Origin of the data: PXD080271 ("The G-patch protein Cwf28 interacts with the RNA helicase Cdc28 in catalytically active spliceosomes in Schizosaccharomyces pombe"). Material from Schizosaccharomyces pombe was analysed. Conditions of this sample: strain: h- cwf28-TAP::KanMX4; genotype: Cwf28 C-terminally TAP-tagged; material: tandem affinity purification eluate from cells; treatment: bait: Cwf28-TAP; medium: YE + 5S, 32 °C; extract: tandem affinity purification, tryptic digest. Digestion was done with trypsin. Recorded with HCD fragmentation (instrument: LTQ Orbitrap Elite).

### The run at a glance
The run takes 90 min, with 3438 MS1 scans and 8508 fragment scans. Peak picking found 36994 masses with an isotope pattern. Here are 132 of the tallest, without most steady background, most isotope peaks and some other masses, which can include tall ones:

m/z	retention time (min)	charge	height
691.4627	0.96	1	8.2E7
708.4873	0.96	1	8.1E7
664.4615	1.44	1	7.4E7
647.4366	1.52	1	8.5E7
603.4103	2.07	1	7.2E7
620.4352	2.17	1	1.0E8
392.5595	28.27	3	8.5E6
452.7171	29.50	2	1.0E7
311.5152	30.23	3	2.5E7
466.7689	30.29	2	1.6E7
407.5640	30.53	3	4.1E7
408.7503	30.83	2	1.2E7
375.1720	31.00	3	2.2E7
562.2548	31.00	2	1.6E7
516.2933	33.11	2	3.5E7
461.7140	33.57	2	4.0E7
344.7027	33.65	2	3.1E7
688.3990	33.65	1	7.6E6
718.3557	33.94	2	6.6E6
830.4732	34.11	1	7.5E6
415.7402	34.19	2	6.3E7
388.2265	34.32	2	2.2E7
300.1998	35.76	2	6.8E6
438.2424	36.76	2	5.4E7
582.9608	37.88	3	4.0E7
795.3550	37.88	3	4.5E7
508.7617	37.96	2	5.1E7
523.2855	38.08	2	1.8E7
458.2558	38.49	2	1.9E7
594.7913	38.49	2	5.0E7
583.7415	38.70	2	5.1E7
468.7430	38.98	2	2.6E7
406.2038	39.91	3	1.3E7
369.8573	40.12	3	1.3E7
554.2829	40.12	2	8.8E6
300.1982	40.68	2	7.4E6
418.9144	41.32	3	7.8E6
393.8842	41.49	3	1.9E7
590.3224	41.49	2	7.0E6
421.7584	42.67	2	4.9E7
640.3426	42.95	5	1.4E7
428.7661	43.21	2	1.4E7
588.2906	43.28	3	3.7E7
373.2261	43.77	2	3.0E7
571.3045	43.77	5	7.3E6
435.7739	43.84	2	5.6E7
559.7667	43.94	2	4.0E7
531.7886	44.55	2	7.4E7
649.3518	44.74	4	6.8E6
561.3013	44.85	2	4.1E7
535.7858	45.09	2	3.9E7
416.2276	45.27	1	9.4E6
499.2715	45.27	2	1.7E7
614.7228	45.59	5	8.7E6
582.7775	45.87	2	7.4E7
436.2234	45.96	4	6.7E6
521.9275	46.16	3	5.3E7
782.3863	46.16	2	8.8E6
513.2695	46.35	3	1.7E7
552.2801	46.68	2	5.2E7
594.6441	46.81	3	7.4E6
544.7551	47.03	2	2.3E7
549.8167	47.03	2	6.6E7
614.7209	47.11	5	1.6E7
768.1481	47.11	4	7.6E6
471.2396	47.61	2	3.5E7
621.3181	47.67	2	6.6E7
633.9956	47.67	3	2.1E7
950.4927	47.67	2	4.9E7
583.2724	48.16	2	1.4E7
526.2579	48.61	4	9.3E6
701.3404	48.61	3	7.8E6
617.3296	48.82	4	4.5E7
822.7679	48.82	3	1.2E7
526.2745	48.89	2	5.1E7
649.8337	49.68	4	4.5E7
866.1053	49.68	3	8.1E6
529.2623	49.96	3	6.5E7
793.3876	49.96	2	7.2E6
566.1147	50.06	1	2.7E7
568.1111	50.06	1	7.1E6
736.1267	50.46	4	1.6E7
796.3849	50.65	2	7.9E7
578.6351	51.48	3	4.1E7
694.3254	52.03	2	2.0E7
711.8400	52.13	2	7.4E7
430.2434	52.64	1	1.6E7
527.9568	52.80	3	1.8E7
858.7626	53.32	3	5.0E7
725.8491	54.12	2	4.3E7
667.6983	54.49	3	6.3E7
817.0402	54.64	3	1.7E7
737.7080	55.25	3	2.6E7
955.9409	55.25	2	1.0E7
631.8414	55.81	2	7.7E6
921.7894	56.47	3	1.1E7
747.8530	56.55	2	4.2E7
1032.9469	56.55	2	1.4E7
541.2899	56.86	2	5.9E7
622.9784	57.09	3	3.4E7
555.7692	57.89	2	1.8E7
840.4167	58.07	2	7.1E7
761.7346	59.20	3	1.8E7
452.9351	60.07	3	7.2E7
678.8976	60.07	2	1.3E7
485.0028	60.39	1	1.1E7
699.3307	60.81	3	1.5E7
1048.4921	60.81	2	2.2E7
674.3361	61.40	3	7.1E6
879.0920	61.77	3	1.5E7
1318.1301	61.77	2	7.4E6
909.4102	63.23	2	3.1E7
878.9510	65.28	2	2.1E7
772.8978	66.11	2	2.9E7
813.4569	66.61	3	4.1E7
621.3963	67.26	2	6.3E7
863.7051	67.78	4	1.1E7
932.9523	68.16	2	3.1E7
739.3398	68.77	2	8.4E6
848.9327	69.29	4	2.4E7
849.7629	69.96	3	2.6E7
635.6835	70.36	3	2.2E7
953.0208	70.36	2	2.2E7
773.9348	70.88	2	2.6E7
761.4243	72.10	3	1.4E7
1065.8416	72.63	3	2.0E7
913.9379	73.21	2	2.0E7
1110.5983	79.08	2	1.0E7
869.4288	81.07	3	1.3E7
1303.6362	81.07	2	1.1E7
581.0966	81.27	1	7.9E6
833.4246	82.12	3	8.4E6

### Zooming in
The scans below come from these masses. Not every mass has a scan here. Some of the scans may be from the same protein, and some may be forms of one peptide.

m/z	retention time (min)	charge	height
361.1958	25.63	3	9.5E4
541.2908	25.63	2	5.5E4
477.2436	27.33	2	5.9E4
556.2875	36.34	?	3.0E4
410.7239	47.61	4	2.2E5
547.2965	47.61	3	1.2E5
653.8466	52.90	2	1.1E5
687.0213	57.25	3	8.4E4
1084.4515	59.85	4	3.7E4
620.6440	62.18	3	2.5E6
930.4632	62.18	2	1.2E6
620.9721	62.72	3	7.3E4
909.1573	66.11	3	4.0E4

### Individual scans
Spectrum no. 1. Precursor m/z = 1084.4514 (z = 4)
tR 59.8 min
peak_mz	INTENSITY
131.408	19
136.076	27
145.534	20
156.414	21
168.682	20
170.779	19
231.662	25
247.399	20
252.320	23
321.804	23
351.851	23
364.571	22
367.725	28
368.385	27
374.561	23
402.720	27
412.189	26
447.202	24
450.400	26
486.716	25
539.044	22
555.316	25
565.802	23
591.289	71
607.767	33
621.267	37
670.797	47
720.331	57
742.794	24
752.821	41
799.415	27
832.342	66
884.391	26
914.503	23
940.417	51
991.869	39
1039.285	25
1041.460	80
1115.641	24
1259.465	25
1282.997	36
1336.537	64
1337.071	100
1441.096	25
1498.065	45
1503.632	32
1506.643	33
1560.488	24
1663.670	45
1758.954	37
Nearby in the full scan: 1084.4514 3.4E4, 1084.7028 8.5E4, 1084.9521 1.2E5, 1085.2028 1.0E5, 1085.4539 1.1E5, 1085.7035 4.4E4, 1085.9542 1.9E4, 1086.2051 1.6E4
Best hit: C[+57.0215]PHIAMTGNVC[+57.0215]VYC[+57.0215]PGGPDSDFEYSTQSYTGYEPTSMR, 60%
Protein: Elongator complex protein 3 (elp3, O14023), if the peptide is right
Identified fragments:
| m/z | ion |
|---|---|
| 136.076 | immonium Y |
| 591.289 | y5 |
| 621.267 | b11^2+ |
| 670.797 | b12^2+ |
| 720.331 | y6 |
| 832.342 | b14^2+ |
| 940.417 | y8 |
| 1041.460 | y9 |
| 1282.997 | b23^2+ |
| 1336.537 | y24^2+ |
| 1503.632 | b13 |
| 1663.670 | b14 |

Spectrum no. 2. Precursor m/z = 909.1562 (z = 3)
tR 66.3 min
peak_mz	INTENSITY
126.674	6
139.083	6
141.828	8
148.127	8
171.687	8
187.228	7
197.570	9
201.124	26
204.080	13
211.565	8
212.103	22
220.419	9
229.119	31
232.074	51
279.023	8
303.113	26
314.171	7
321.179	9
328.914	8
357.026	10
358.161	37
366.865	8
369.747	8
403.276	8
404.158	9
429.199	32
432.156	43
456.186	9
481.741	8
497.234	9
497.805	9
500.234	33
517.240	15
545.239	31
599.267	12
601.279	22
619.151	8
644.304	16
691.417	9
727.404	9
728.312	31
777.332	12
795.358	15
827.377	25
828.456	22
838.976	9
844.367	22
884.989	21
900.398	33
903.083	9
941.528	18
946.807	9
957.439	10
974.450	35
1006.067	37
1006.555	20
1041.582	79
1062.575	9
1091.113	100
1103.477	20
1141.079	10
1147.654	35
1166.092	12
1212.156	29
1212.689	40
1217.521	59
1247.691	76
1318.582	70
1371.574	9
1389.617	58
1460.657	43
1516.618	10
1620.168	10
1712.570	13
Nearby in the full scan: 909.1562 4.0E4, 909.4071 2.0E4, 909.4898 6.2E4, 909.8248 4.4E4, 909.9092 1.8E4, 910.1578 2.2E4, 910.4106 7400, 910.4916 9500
Best hit: AC[+57.0215]AEIVAELIASENQNKVINLNALK, 90%
Protein: Elongator complex protein 3 (elp3, O14023)
Identified fragments:
| m/z | ion |
|---|---|
| 204.080 | a2 |
| 232.074 | b2 |
| 303.113 | b3 |
| 314.171 | int AEI |
| 404.158 | a4 |
| 432.156 | b4 |
| 517.240 | a5 |
| 545.239 | b5 |
| 644.304 | b6 |
| 828.456 | y15^2+ |
| 884.989 | y16^2+ |
| 941.528 | y17^2+ |
| 1006.067 | y18^2+ |
| 1041.582 | y19^2+ |
| 1091.113 | y20^2+ |
| 1141.079 | b21^2+ |
| 1147.654 | y21^2+ |
| 1212.156 | y22^2+ |
| 1247.691 | y23^2+ |

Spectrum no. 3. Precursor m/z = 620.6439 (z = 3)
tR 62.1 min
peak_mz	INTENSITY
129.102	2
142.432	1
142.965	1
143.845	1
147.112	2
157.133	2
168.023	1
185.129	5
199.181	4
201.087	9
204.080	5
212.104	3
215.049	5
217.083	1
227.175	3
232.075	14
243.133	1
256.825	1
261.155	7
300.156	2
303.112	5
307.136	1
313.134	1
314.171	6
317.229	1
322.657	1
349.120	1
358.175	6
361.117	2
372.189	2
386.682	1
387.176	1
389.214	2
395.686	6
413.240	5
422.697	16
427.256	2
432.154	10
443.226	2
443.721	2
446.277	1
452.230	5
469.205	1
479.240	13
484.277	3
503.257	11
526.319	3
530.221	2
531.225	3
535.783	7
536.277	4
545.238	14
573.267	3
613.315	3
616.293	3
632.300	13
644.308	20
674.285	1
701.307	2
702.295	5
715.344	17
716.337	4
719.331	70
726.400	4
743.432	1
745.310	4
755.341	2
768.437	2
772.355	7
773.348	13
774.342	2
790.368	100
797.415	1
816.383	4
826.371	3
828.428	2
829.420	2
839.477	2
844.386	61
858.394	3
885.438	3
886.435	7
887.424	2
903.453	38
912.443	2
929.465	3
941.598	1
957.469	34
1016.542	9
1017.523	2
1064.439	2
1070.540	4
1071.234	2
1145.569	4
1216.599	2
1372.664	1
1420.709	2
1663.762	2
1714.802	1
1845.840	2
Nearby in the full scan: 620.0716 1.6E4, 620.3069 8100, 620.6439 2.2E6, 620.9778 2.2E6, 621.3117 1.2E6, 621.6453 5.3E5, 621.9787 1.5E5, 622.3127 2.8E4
Compared with scan 2, this peptide measures about 865.54 Da lighter. The peaks in common include that scan's b2, b3, b4, b5 and b6. Shifted by that mass, divided by the ion's charge: that scan's y15^2+ to 395.686 (y7^2+ here), y16^2+ to 452.230 (y8^2+ here).
Best hit: AC[+57.0215]AEIVAELIASENQNK, 99%
Protein: Elongator complex protein 3 (elp3, O14023)
Identified fragments:
| m/z | ion |
|---|---|
| 129.102 | y1-H2O |
| 147.112 | y1 |
| 157.133 | int IA-CO |
| 185.129 | int IA |
| 199.181 | int LI-CO |
| 201.087 | int AE |
| 204.080 | a2 |
| 217.083 | int SE |
| 227.175 | int LI |
| 232.075 | b2 |
| 243.133 | int EI |
| 261.155 | y2 |
| 300.156 | int VAE |
| 303.112 | b3 |
| 314.171 | int AEI |
| 361.117 | int C[+57.0215]AE |
| 372.189 | y3-NH3 |
| 386.682 | y7-H2O^2+ |
| 387.176 | y7-NH3^2+ |
| 389.214 | y3 |
| 395.686 | y7^2+ |
| 413.240 | int AEIV |
| 427.256 | int AELI |
| 432.154 | b4 |
| 443.226 | y8-H2O^2+ |
| 443.721 | y8-NH3^2+ |
| 452.230 | y8^2+ |
| 503.257 | y4 |
| 545.238 | b5 |
| 632.300 | y5 |
| 644.308 | b6 |
| 715.344 | b7 |
| 719.331 | y6 |
| 772.355 | y7-H2O |
| 773.348 | y7-NH3 |
| 790.368 | y7 |
| 826.371 | b8-H2O |
| 844.386 | b8 |
| 885.438 | y8-H2O |
| 903.453 | y8 |
| 957.469 | b9 |
| 1016.542 | y9 |
| 1145.569 | y10 |

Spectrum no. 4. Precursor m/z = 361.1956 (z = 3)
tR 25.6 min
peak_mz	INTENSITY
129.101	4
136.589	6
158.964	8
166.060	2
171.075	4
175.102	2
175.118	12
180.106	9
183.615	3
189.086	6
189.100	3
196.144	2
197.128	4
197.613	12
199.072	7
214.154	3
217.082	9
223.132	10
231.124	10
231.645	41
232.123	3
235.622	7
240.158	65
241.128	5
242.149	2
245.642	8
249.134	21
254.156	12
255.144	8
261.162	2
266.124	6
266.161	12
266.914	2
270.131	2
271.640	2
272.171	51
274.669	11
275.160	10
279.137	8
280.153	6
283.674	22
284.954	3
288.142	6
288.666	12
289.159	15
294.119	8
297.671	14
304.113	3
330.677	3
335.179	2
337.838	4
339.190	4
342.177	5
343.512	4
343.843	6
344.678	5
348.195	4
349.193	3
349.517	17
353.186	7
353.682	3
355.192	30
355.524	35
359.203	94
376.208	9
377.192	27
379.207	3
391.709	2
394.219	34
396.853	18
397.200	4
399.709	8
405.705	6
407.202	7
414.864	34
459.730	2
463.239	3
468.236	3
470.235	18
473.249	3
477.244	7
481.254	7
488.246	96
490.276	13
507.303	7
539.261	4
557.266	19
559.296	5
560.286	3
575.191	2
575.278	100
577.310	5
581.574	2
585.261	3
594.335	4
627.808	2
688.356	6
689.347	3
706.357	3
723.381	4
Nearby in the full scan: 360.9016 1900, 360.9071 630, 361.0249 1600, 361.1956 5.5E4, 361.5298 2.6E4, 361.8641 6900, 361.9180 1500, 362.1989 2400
Best hit: KHQLSESPR, 99%
Protein: Elongator complex protein 3 (elp3, O14023)
Identified fragments:
| m/z | ion |
|---|---|
| 136.589 | y2^2+ |
| 175.118 | y1 |
| 180.106 | y3^2+ |
| 189.086 | int SE-CO |
| 189.100 | b3-NH3^2+ |
| 197.613 | b3^2+ |
| 199.072 | int SE-H2O |
| 214.154 | int QL-CO |
| 217.082 | int SE |
| 235.622 | y4-H2O^2+ |
| 242.149 | int QL |
| 245.642 | b4-NH3^2+ |
| 249.134 | b2-NH3 |
| 254.156 | b4^2+ |
| 255.144 | y2-NH3 |
| 266.124 | int HQ |
| 266.161 | b2 |
| 272.171 | y2 |
| 279.137 | y5-H2O^2+ |
| 288.142 | y5^2+ |
| 288.666 | b5-H2O^2+ |
| 289.159 | b5-NH3^2+ |
| 297.671 | b5^2+ |
| 304.113 | int SES |
| 342.177 | y3-NH3 |
| 353.186 | b6-H2O^2+ |
| 353.682 | b6-NH3^2+ |
| 355.192 | prec-H2O^3+ |
| 355.524 | prec-NH3^3+ |
| 359.203 | y3 |
| 376.208 | b3-H2O |
| 377.192 | b3-NH3 |
| 379.207 | int HQL |
| 394.219 | b3 |
| 397.200 | b7-NH3^2+ |
| 399.709 | y7-H2O^2+ |
| 405.705 | b7^2+ |
| 468.236 | y8-H2O^2+ |
| 470.235 | y4-H2O |
| 477.244 | y8^2+ |
| 488.246 | y4 |
| 490.276 | b4-NH3 |
| 507.303 | b4 |
| 557.266 | y5-H2O |
| 575.278 | y5 |
| 577.310 | b5-NH3 |
| 594.335 | b5 |
| 688.356 | y6 |
| 706.357 | b6-NH3 |
| 723.381 | b6 |

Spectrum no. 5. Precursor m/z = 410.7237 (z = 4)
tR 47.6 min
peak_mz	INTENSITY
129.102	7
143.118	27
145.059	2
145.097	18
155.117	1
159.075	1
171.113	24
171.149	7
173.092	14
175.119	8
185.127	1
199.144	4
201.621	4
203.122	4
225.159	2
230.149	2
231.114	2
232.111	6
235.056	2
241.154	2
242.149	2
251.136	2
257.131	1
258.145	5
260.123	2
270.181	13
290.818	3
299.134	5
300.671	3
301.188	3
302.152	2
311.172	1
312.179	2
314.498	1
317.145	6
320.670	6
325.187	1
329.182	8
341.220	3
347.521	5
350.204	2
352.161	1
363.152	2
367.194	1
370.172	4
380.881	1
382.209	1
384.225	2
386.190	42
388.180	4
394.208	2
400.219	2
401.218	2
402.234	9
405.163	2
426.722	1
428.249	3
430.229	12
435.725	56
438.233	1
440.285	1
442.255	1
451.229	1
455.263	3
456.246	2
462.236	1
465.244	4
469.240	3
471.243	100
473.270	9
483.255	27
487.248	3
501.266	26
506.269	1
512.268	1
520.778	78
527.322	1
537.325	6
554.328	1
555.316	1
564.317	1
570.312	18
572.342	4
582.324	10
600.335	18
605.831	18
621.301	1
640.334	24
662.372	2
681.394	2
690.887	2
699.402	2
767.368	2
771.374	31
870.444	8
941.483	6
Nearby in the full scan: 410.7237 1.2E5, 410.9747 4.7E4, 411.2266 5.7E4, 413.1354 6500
Best hit: TASGIAVVAVMCKPHR, 99%
Protein: Elongator complex protein 3 (elp3, O14023)
Identified fragments:
| m/z | ion |
|---|---|
| 143.118 | int GI-CO |
| 145.059 | int SG |
| 145.097 | a2 |
| 159.075 | int AS |
| 171.113 | int GI |
| 171.149 | int VV-CO |
| 173.092 | b2 |
| 175.119 | y1 |
| 185.127 | int IA |
| 199.144 | int VV |
| 203.122 | int VM-CO |
| 231.114 | int VM |
| 232.111 | int CK |
| 235.056 | int MC |
| 242.149 | int GIA |
| 258.145 | int SGI |
| 260.123 | b3 |
| 270.181 | int AVV |
| 290.818 | y7^3+ |
| 299.134 | b4-H2O |
| 302.152 | int AVM |
| 312.179 | y2 |
| 314.498 | y8^3+ |
| 317.145 | b4 |
| 320.670 | y5^2+ |
| 329.182 | int ASGI |
| 341.220 | int GIAV |
| 347.521 | y9^3+ |
| 363.152 | int MCK |
| 386.190 | y6^2+ |
| 402.234 | a5 |
| 405.163 | int AVMC |
| 430.229 | b5 |
| 435.725 | y7^2+ |
| 471.243 | y8^2+ |
| 473.270 | a6 |
| 483.255 | b6-H2O |
| 501.266 | b6 |
| 512.268 | y9-NH3^2+ |
| 520.778 | y9^2+ |
| 537.325 | y4 |
| 570.312 | y10^2+ |
| 572.342 | a7 |
| 582.324 | b7-H2O |
| 600.335 | b7 |
| 605.831 | y11^2+ |
| 640.334 | y5 |
| 662.372 | y12^2+ |
| 681.394 | b8-H2O |
| 690.887 | y13^2+ |
| 699.402 | b8 |
| 771.374 | y6 |
| 870.444 | y7 |
| 941.483 | y8 |

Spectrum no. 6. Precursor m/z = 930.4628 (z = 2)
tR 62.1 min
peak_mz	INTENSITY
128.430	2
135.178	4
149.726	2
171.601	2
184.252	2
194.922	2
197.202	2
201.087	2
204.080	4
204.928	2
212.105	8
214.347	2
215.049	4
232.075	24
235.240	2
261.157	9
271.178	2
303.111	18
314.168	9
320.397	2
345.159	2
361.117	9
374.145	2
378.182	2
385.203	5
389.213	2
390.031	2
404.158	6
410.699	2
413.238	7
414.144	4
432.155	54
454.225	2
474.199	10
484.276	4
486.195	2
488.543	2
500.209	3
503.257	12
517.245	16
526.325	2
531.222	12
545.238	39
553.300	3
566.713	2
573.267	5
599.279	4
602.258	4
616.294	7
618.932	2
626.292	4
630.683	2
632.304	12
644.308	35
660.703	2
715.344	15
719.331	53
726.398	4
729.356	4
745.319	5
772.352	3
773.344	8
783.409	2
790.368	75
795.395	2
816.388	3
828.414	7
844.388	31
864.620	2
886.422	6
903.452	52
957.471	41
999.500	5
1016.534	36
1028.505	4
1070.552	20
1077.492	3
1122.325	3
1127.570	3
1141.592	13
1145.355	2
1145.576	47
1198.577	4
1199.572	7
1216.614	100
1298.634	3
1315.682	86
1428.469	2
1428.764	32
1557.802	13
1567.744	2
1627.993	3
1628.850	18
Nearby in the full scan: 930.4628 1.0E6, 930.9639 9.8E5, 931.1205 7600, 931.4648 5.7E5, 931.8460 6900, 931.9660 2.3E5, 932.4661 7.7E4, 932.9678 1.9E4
The same neutral mass as scan 3, at another charge and at about the same time. Recurring here: that scan's y3, y4, y5, y6, y7, y8, y9 and y10.
Best hit: AC[+57.0215]AEIVAELIASENQNK, 99%
Protein: Elongator complex protein 3 (elp3, O14023)
Identified fragments:
| m/z | ion |
|---|---|
| 201.087 | int AE |
| 204.080 | a2 |
| 232.075 | b2 |
| 261.157 | y2 |
| 303.111 | b3 |
| 314.168 | int AEI |
| 361.117 | int C[+57.0215]AE |
| 389.213 | y3 |
| 404.158 | a4 |
| 413.238 | int AEIV |
| 414.144 | b4-H2O |
| 432.155 | b4 |
| 474.199 | int C[+57.0215]AEI |
| 486.195 | int ENQN |
| 503.257 | y4 |
| 517.245 | a5 |
| 545.238 | b5 |
| 626.292 | b6-H2O |
| 632.304 | y5 |
| 644.308 | b6 |
| 715.344 | b7 |
| 719.331 | y6 |
| 772.352 | y7-H2O |
| 773.344 | y7-NH3 |
| 790.368 | y7 |
| 816.388 | a8 |
| 844.388 | b8 |
| 886.422 | y8-NH3 |
| 903.452 | y8 |
| 957.471 | b9 |
| 999.500 | y9-NH3 |
| 1016.534 | y9 |
| 1070.552 | b10 |
| 1127.570 | y10-H2O |
| 1141.592 | b11 |
| 1145.576 | y10 |
| 1216.614 | y11 |
| 1315.682 | y12 |
| 1428.764 | y13 |
| 1557.802 | y14 |
| 1628.850 | y15 |

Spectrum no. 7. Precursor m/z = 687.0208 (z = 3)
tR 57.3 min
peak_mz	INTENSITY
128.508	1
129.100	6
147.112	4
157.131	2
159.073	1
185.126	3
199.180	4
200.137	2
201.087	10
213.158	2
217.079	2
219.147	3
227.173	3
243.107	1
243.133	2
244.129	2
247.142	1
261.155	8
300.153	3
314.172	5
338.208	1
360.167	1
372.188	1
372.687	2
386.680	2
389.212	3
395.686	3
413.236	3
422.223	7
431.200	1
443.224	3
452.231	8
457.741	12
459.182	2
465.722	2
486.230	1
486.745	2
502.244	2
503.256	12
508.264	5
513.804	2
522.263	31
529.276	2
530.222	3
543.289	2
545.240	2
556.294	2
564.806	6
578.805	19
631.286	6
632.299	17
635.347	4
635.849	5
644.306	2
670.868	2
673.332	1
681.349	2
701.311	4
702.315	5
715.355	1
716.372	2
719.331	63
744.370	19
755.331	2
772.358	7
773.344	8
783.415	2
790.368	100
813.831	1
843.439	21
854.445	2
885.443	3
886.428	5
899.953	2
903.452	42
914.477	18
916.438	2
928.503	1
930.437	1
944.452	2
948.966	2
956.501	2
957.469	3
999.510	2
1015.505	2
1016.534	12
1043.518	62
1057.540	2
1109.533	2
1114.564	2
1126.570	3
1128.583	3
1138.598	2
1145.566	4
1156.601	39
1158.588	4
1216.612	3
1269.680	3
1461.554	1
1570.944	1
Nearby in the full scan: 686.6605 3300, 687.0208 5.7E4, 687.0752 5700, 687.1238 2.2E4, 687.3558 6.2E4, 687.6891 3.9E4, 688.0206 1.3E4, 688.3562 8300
Against scan 6, this peptide measures about 199.13 Da heavier. The peaks in common include that scan's y3, y4, y5, y6, y7, y8, y9 and y11. Moved by the same mass: scan 6's b3 to 502.244 (b5 here), b4 to 631.286 (b6 here), b5 to 744.370 (b7 here), b6 to 843.439 (b8 here), b7 to 914.477 (b9 here).
Best hit: AKAC[+57.0215]AEIVAELIASENQNK, 99%
Protein: Elongator complex protein 3 (elp3, O14023)
Identified fragments:
| m/z | ion |
|---|---|
| 147.112 | y1 |
| 185.126 | int IA |
| 199.180 | int LI-CO |
| 200.137 | b2 |
| 201.087 | int AE |
| 213.158 | int IV |
| 217.079 | int SE |
| 227.173 | int LI |
| 243.107 | int NQ |
| 243.133 | int EI |
| 244.129 | y2-NH3 |
| 261.155 | y2 |
| 300.153 | int VAE |
| 314.172 | int AEI |
| 360.167 | y6^2+ |
| 372.188 | y3-NH3 |
| 372.687 | b7^2+ |
| 386.680 | y7-H2O^2+ |
| 389.212 | y3 |
| 395.686 | y7^2+ |
| 413.236 | int AEIV |
| 422.223 | b8^2+ |
| 443.224 | y8-H2O^2+ |
| 452.231 | y8^2+ |
| 457.741 | b9^2+ |
| 459.182 | int SENQ |
| 486.230 | y4-NH3 |
| 502.244 | b5 |
| 503.256 | y4 |
| 522.263 | b10^2+ |
| 578.805 | b11^2+ |
| 631.286 | b6 |
| 632.299 | y5 |
| 635.347 | b12^2+ |
| 635.849 | b12^2+ iso1 |
| 670.868 | b13^2+ |
| 681.349 | prec-NH3^3+ |
| 716.372 | a7 |
| 719.331 | y6 |
| 744.370 | b7 |
| 772.358 | y7-H2O |
| 773.344 | y7-NH3 |
| 790.368 | y7 |
| 843.439 | b8 |
| 885.443 | y8-H2O |
| 886.428 | y8-NH3 |
| 899.953 | b17^2+ |
| 903.452 | y8 |
| 914.477 | b9 |
| 999.510 | y9-NH3 |
| 1016.534 | y9 |
| 1043.518 | b10 |
| 1138.598 | b11-H2O |
| 1156.601 | b11 |
| 1216.612 | y11 |
| 1269.680 | b12 |

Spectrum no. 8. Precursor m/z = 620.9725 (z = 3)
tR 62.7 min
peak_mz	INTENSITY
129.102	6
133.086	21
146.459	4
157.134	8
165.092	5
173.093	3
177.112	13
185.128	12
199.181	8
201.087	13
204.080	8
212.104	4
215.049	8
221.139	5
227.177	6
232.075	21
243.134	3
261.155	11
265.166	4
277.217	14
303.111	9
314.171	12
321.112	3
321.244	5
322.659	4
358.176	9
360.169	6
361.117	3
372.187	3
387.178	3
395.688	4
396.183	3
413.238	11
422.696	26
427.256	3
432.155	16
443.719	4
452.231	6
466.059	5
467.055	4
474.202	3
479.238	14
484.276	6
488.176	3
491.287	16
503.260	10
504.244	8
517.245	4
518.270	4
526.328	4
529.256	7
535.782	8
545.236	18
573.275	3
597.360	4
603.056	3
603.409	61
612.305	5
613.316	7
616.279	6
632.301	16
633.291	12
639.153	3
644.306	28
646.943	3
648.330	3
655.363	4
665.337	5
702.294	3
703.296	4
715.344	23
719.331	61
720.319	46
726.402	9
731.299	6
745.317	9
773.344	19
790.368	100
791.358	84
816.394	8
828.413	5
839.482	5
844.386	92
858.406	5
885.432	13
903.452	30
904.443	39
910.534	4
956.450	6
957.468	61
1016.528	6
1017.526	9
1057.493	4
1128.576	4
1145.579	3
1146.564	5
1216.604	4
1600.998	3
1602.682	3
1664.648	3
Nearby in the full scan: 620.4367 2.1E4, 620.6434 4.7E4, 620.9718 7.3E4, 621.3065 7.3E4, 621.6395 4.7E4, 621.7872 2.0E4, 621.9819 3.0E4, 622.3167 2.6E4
Best hit: AC[+57.0215]AEIVAELIASEN[+0.9840]QNK, 35% / AC[+57.0215]AEIVAELIASENQ[+0.9840]NK, 25% / AC[+57.0215]AEIVAELIASENQNK isolated at M+1, 25%
Protein: Elongator complex protein 3 (elp3, O14023)
Identified fragments (top candidate):
| m/z | ion |
|---|---|
| 129.102 | y1-H2O |
| 157.134 | int IA-CO |
| 173.093 | int AE-CO |
| 185.128 | int IA |
| 199.181 | int LI-CO |
| 201.087 | int AE |
| 204.080 | a2 |
| 227.177 | int LI |
| 232.075 | b2 |
| 243.134 | int EI |
| 261.155 | y2 |
| 303.111 | b3 |
| 314.171 | int AEI |
| 361.117 | int C[+57.0215]AE |
| 372.187 | y3-NH3 |
| 387.178 | y7-H2O^2+ |
| 396.183 | y7^2+ |
| 413.238 | int AEIV |
| 427.256 | int AELI |
| 432.155 | b4 |
| 443.719 | y8-H2O^2+ |
| 474.202 | int C[+57.0215]AEI |
| 504.244 | y4 |
| 517.245 | a5 |
| 545.236 | b5 |
| 633.291 | y5 |
| 644.306 | b6 |
| 702.294 | y6-H2O |
| 703.296 | y6-NH3 |
| 715.344 | b7 |
| 720.319 | y6 |
| 773.344 | y7-H2O |
| 791.358 | y7 |
| 816.394 | a8 |
| 844.386 | b8 |
| 904.443 | y8 |
| 957.468 | b9 |
| 1017.526 | y9 |
| 1146.564 | y10 |

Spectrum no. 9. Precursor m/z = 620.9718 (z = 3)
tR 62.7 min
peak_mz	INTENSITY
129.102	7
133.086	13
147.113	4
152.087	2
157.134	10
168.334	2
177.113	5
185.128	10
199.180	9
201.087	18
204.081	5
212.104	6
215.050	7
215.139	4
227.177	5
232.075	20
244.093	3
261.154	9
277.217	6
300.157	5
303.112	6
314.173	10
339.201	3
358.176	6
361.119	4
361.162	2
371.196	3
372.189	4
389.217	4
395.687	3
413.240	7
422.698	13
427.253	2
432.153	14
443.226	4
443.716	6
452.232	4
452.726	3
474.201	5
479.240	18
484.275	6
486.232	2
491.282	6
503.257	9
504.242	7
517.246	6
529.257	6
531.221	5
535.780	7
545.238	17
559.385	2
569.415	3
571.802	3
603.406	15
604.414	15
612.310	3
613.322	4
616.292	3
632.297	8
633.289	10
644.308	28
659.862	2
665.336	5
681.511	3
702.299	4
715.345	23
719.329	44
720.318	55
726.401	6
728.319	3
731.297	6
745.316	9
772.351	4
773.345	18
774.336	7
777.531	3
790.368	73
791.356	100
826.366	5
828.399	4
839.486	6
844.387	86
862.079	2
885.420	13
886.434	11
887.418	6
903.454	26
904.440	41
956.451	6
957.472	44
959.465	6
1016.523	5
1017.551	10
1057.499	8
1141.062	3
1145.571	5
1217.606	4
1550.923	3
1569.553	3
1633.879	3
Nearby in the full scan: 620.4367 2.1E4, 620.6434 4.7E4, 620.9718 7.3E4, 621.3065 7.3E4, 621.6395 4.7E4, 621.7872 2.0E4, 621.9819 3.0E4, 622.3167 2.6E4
Relative to scan 6, this peptide measures about 0.98 Da heavier. Recurring here: that scan's b4, b5, b6, b7, b8, b9, y2 and y3. Shifted by that mass: scan 6's y4 to 504.242, y5 to 633.289, y6 to 720.318, y7 to 791.356, y8 to 904.440.
Best hit: AC[+57.0215]AEIVAELIASEN[+0.9840]QNK, 85%
Protein: Elongator complex protein 3 (elp3, O14023)
Identified fragments:
| m/z | ion |
|---|---|
| 129.102 | y1-H2O |
| 147.113 | y1 |
| 157.134 | int IA-CO |
| 185.128 | int IA |
| 199.180 | int LI-CO |
| 201.087 | int AE |
| 204.081 | a2 |
| 227.177 | int LI |
| 232.075 | b2 |
| 244.093 | int N[+0.9840]Q |
| 261.154 | y2 |
| 300.157 | int VAE |
| 303.112 | b3 |
| 314.173 | int AEI |
| 361.119 | int C[+57.0215]AE |
| 372.189 | y3-NH3 |
| 389.217 | y3 |
| 413.240 | int AEIV |
| 427.253 | int AELI |
| 432.153 | b4 |
| 443.716 | y8-H2O^2+ |
| 452.726 | y8^2+ |
| 474.201 | int C[+57.0215]AEI |
| 486.232 | y4-H2O |
| 504.242 | y4 |
| 517.246 | a5 |
| 545.238 | b5 |
| 633.289 | y5 |
| 644.308 | b6 |
| 702.299 | y6-H2O |
| 715.345 | b7 |
| 720.318 | y6 |
| 773.345 | y7-H2O |
| 774.336 | y7-NH3 |
| 791.356 | y7 |
| 826.366 | b8-H2O |
| 844.387 | b8 |
| 886.434 | y8-H2O |
| 887.418 | y8-NH3 |
| 904.440 | y8 |
| 957.472 | b9 |
| 1217.606 | y11 |

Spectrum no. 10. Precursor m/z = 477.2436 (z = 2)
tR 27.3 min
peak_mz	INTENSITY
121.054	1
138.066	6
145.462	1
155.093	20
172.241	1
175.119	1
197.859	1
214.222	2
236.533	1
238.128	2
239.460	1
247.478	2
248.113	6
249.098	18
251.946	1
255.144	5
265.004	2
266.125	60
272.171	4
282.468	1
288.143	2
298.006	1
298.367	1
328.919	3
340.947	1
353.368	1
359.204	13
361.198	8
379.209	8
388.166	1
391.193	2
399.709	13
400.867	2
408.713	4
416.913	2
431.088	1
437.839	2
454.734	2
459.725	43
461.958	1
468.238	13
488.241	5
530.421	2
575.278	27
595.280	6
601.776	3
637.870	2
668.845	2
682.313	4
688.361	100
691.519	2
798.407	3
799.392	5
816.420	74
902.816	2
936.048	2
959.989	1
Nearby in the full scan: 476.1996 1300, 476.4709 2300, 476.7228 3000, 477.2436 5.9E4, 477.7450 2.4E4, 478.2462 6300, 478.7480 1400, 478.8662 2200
Against scan 4, the neutral mass is about 128.09 Da lighter. Shared peaks include scan 4's y1, y2, y3, y4, y5, y5^2+ and y6. Moved by the same mass: scan 4's b3 to 266.125 (b2 here), b4 to 379.209 (b3 here), b6 to 595.280 (b5 here).
Best hit: HQLSESPR, 99%
Protein: Elongator complex protein 3 (elp3, O14023)
Identified fragments:
| m/z | ion |
|---|---|
| 175.119 | y1 |
| 238.128 | a2 |
| 248.113 | b2-H2O |
| 249.098 | b2-NH3 |
| 255.144 | y2-NH3 |
| 266.125 | b2 |
| 272.171 | y2 |
| 288.143 | y5^2+ |
| 359.204 | y3 |
| 361.198 | b3-H2O |
| 379.209 | b3 |
| 399.709 | y7-H2O^2+ |
| 408.713 | y7^2+ |
| 468.238 | prec-H2O^2+ |
| 488.241 | y4 |
| 575.278 | y5 |
| 595.280 | b5 |
| 682.313 | b6 |
| 688.361 | y6 |
| 798.407 | y7-H2O |
| 799.392 | y7-NH3 |
| 816.420 | y7 |

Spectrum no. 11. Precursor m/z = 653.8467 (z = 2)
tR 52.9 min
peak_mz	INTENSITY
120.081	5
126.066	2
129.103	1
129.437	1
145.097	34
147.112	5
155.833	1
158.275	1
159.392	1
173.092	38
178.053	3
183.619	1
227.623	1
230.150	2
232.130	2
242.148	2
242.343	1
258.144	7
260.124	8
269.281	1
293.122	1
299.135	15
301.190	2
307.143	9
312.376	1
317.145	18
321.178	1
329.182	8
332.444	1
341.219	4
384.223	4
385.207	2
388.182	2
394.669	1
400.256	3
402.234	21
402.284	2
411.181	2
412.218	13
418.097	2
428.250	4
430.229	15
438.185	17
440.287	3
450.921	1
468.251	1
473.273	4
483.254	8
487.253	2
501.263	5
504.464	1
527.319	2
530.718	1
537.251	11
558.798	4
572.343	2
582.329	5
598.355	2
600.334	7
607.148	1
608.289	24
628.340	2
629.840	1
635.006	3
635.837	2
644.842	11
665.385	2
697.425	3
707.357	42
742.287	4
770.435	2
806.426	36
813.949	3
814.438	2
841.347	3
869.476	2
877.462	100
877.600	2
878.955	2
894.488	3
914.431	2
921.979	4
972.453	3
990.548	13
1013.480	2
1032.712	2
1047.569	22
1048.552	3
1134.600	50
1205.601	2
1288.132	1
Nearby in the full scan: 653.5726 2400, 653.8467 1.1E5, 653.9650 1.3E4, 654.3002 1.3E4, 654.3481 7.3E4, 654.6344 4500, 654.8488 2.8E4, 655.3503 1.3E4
Compared with scan 5, this peptide measures about 333.19 Da lighter. Recurring here: that scan's b2, b3, b4, b5, b6 and b7. Moved by the same mass: scan 5's y5 to 307.143 (y2 here), y6 to 438.185 (y3 here), y7 to 537.251 (y4 here), y8 to 608.289 (y5 here).
Best hit: TASGIAVVAVMC[+57.0215]K, 99%
Protein: Elongator complex protein 3 (elp3, O14023)
Identified fragments:
| m/z | ion |
|---|---|
| 129.103 | y1-H2O |
| 145.097 | a2 |
| 147.112 | y1 |
| 173.092 | b2 |
| 232.130 | a3 |
| 242.148 | int GIA |
| 258.144 | int SGI |
| 260.124 | b3 |
| 299.135 | b4-H2O |
| 307.143 | y2 |
| 317.145 | b4 |
| 329.182 | int ASGI |
| 341.219 | int GIAV |
| 402.234 | a5 |
| 412.218 | b5-H2O |
| 430.229 | b5 |
| 438.185 | y3 |
| 473.273 | a6 |
| 483.254 | b6-H2O |
| 501.263 | b6 |
| 537.251 | y4 |
| 558.798 | y11-H2O^2+ |
| 572.343 | a7 |
| 582.329 | b7-H2O |
| 600.334 | b7 |
| 608.289 | y5 |
| 644.842 | prec-H2O^2+ |
| 707.357 | y6 |
| 770.435 | b9 |
| 806.426 | y7 |
| 877.462 | y8 |
| 990.548 | y9 |
| 1047.569 | y10 |
| 1134.600 | y11 |

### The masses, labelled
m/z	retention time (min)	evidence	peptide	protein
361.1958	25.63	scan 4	KHQLSESPR	elp3
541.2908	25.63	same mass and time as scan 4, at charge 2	KHQLSESPR	elp3
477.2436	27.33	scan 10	HQLSESPR	elp3
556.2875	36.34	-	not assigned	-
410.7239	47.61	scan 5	TASGIAVVAVMCKPHR	elp3
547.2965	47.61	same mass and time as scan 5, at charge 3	TASGIAVVAVMCKPHR	elp3
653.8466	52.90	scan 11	TASGIAVVAVMC[+57.0215]K	elp3
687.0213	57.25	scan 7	AKAC[+57.0215]AEIVAELIASENQNK	elp3
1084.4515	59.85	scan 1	C[+57.0215]PHIAMTGNVC[+57.0215]VYC[+57.0215]PGGPDSDFEYSTQSYTGYEPTSMR (uncertain)	elp3, if the peptide is right
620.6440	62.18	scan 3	AC[+57.0215]AEIVAELIASENQNK	elp3
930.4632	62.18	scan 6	AC[+57.0215]AEIVAELIASENQNK	elp3
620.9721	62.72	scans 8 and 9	AC[+57.0215]AEIVAELIASEN[+0.9840]QNK	elp3
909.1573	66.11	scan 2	AC[+57.0215]AEIVAELIASENQNKVINLNALK	elp3

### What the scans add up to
- Scans 2, 3, 4, 5, 6, 7, 8, 9, 10 and 11: 7 peptides of Elongator complex protein 3 (elp3, O14023). These scans cover residues 11-37, 43-51 and 80-95 of its 544 residues. Scan 1 may belong here too.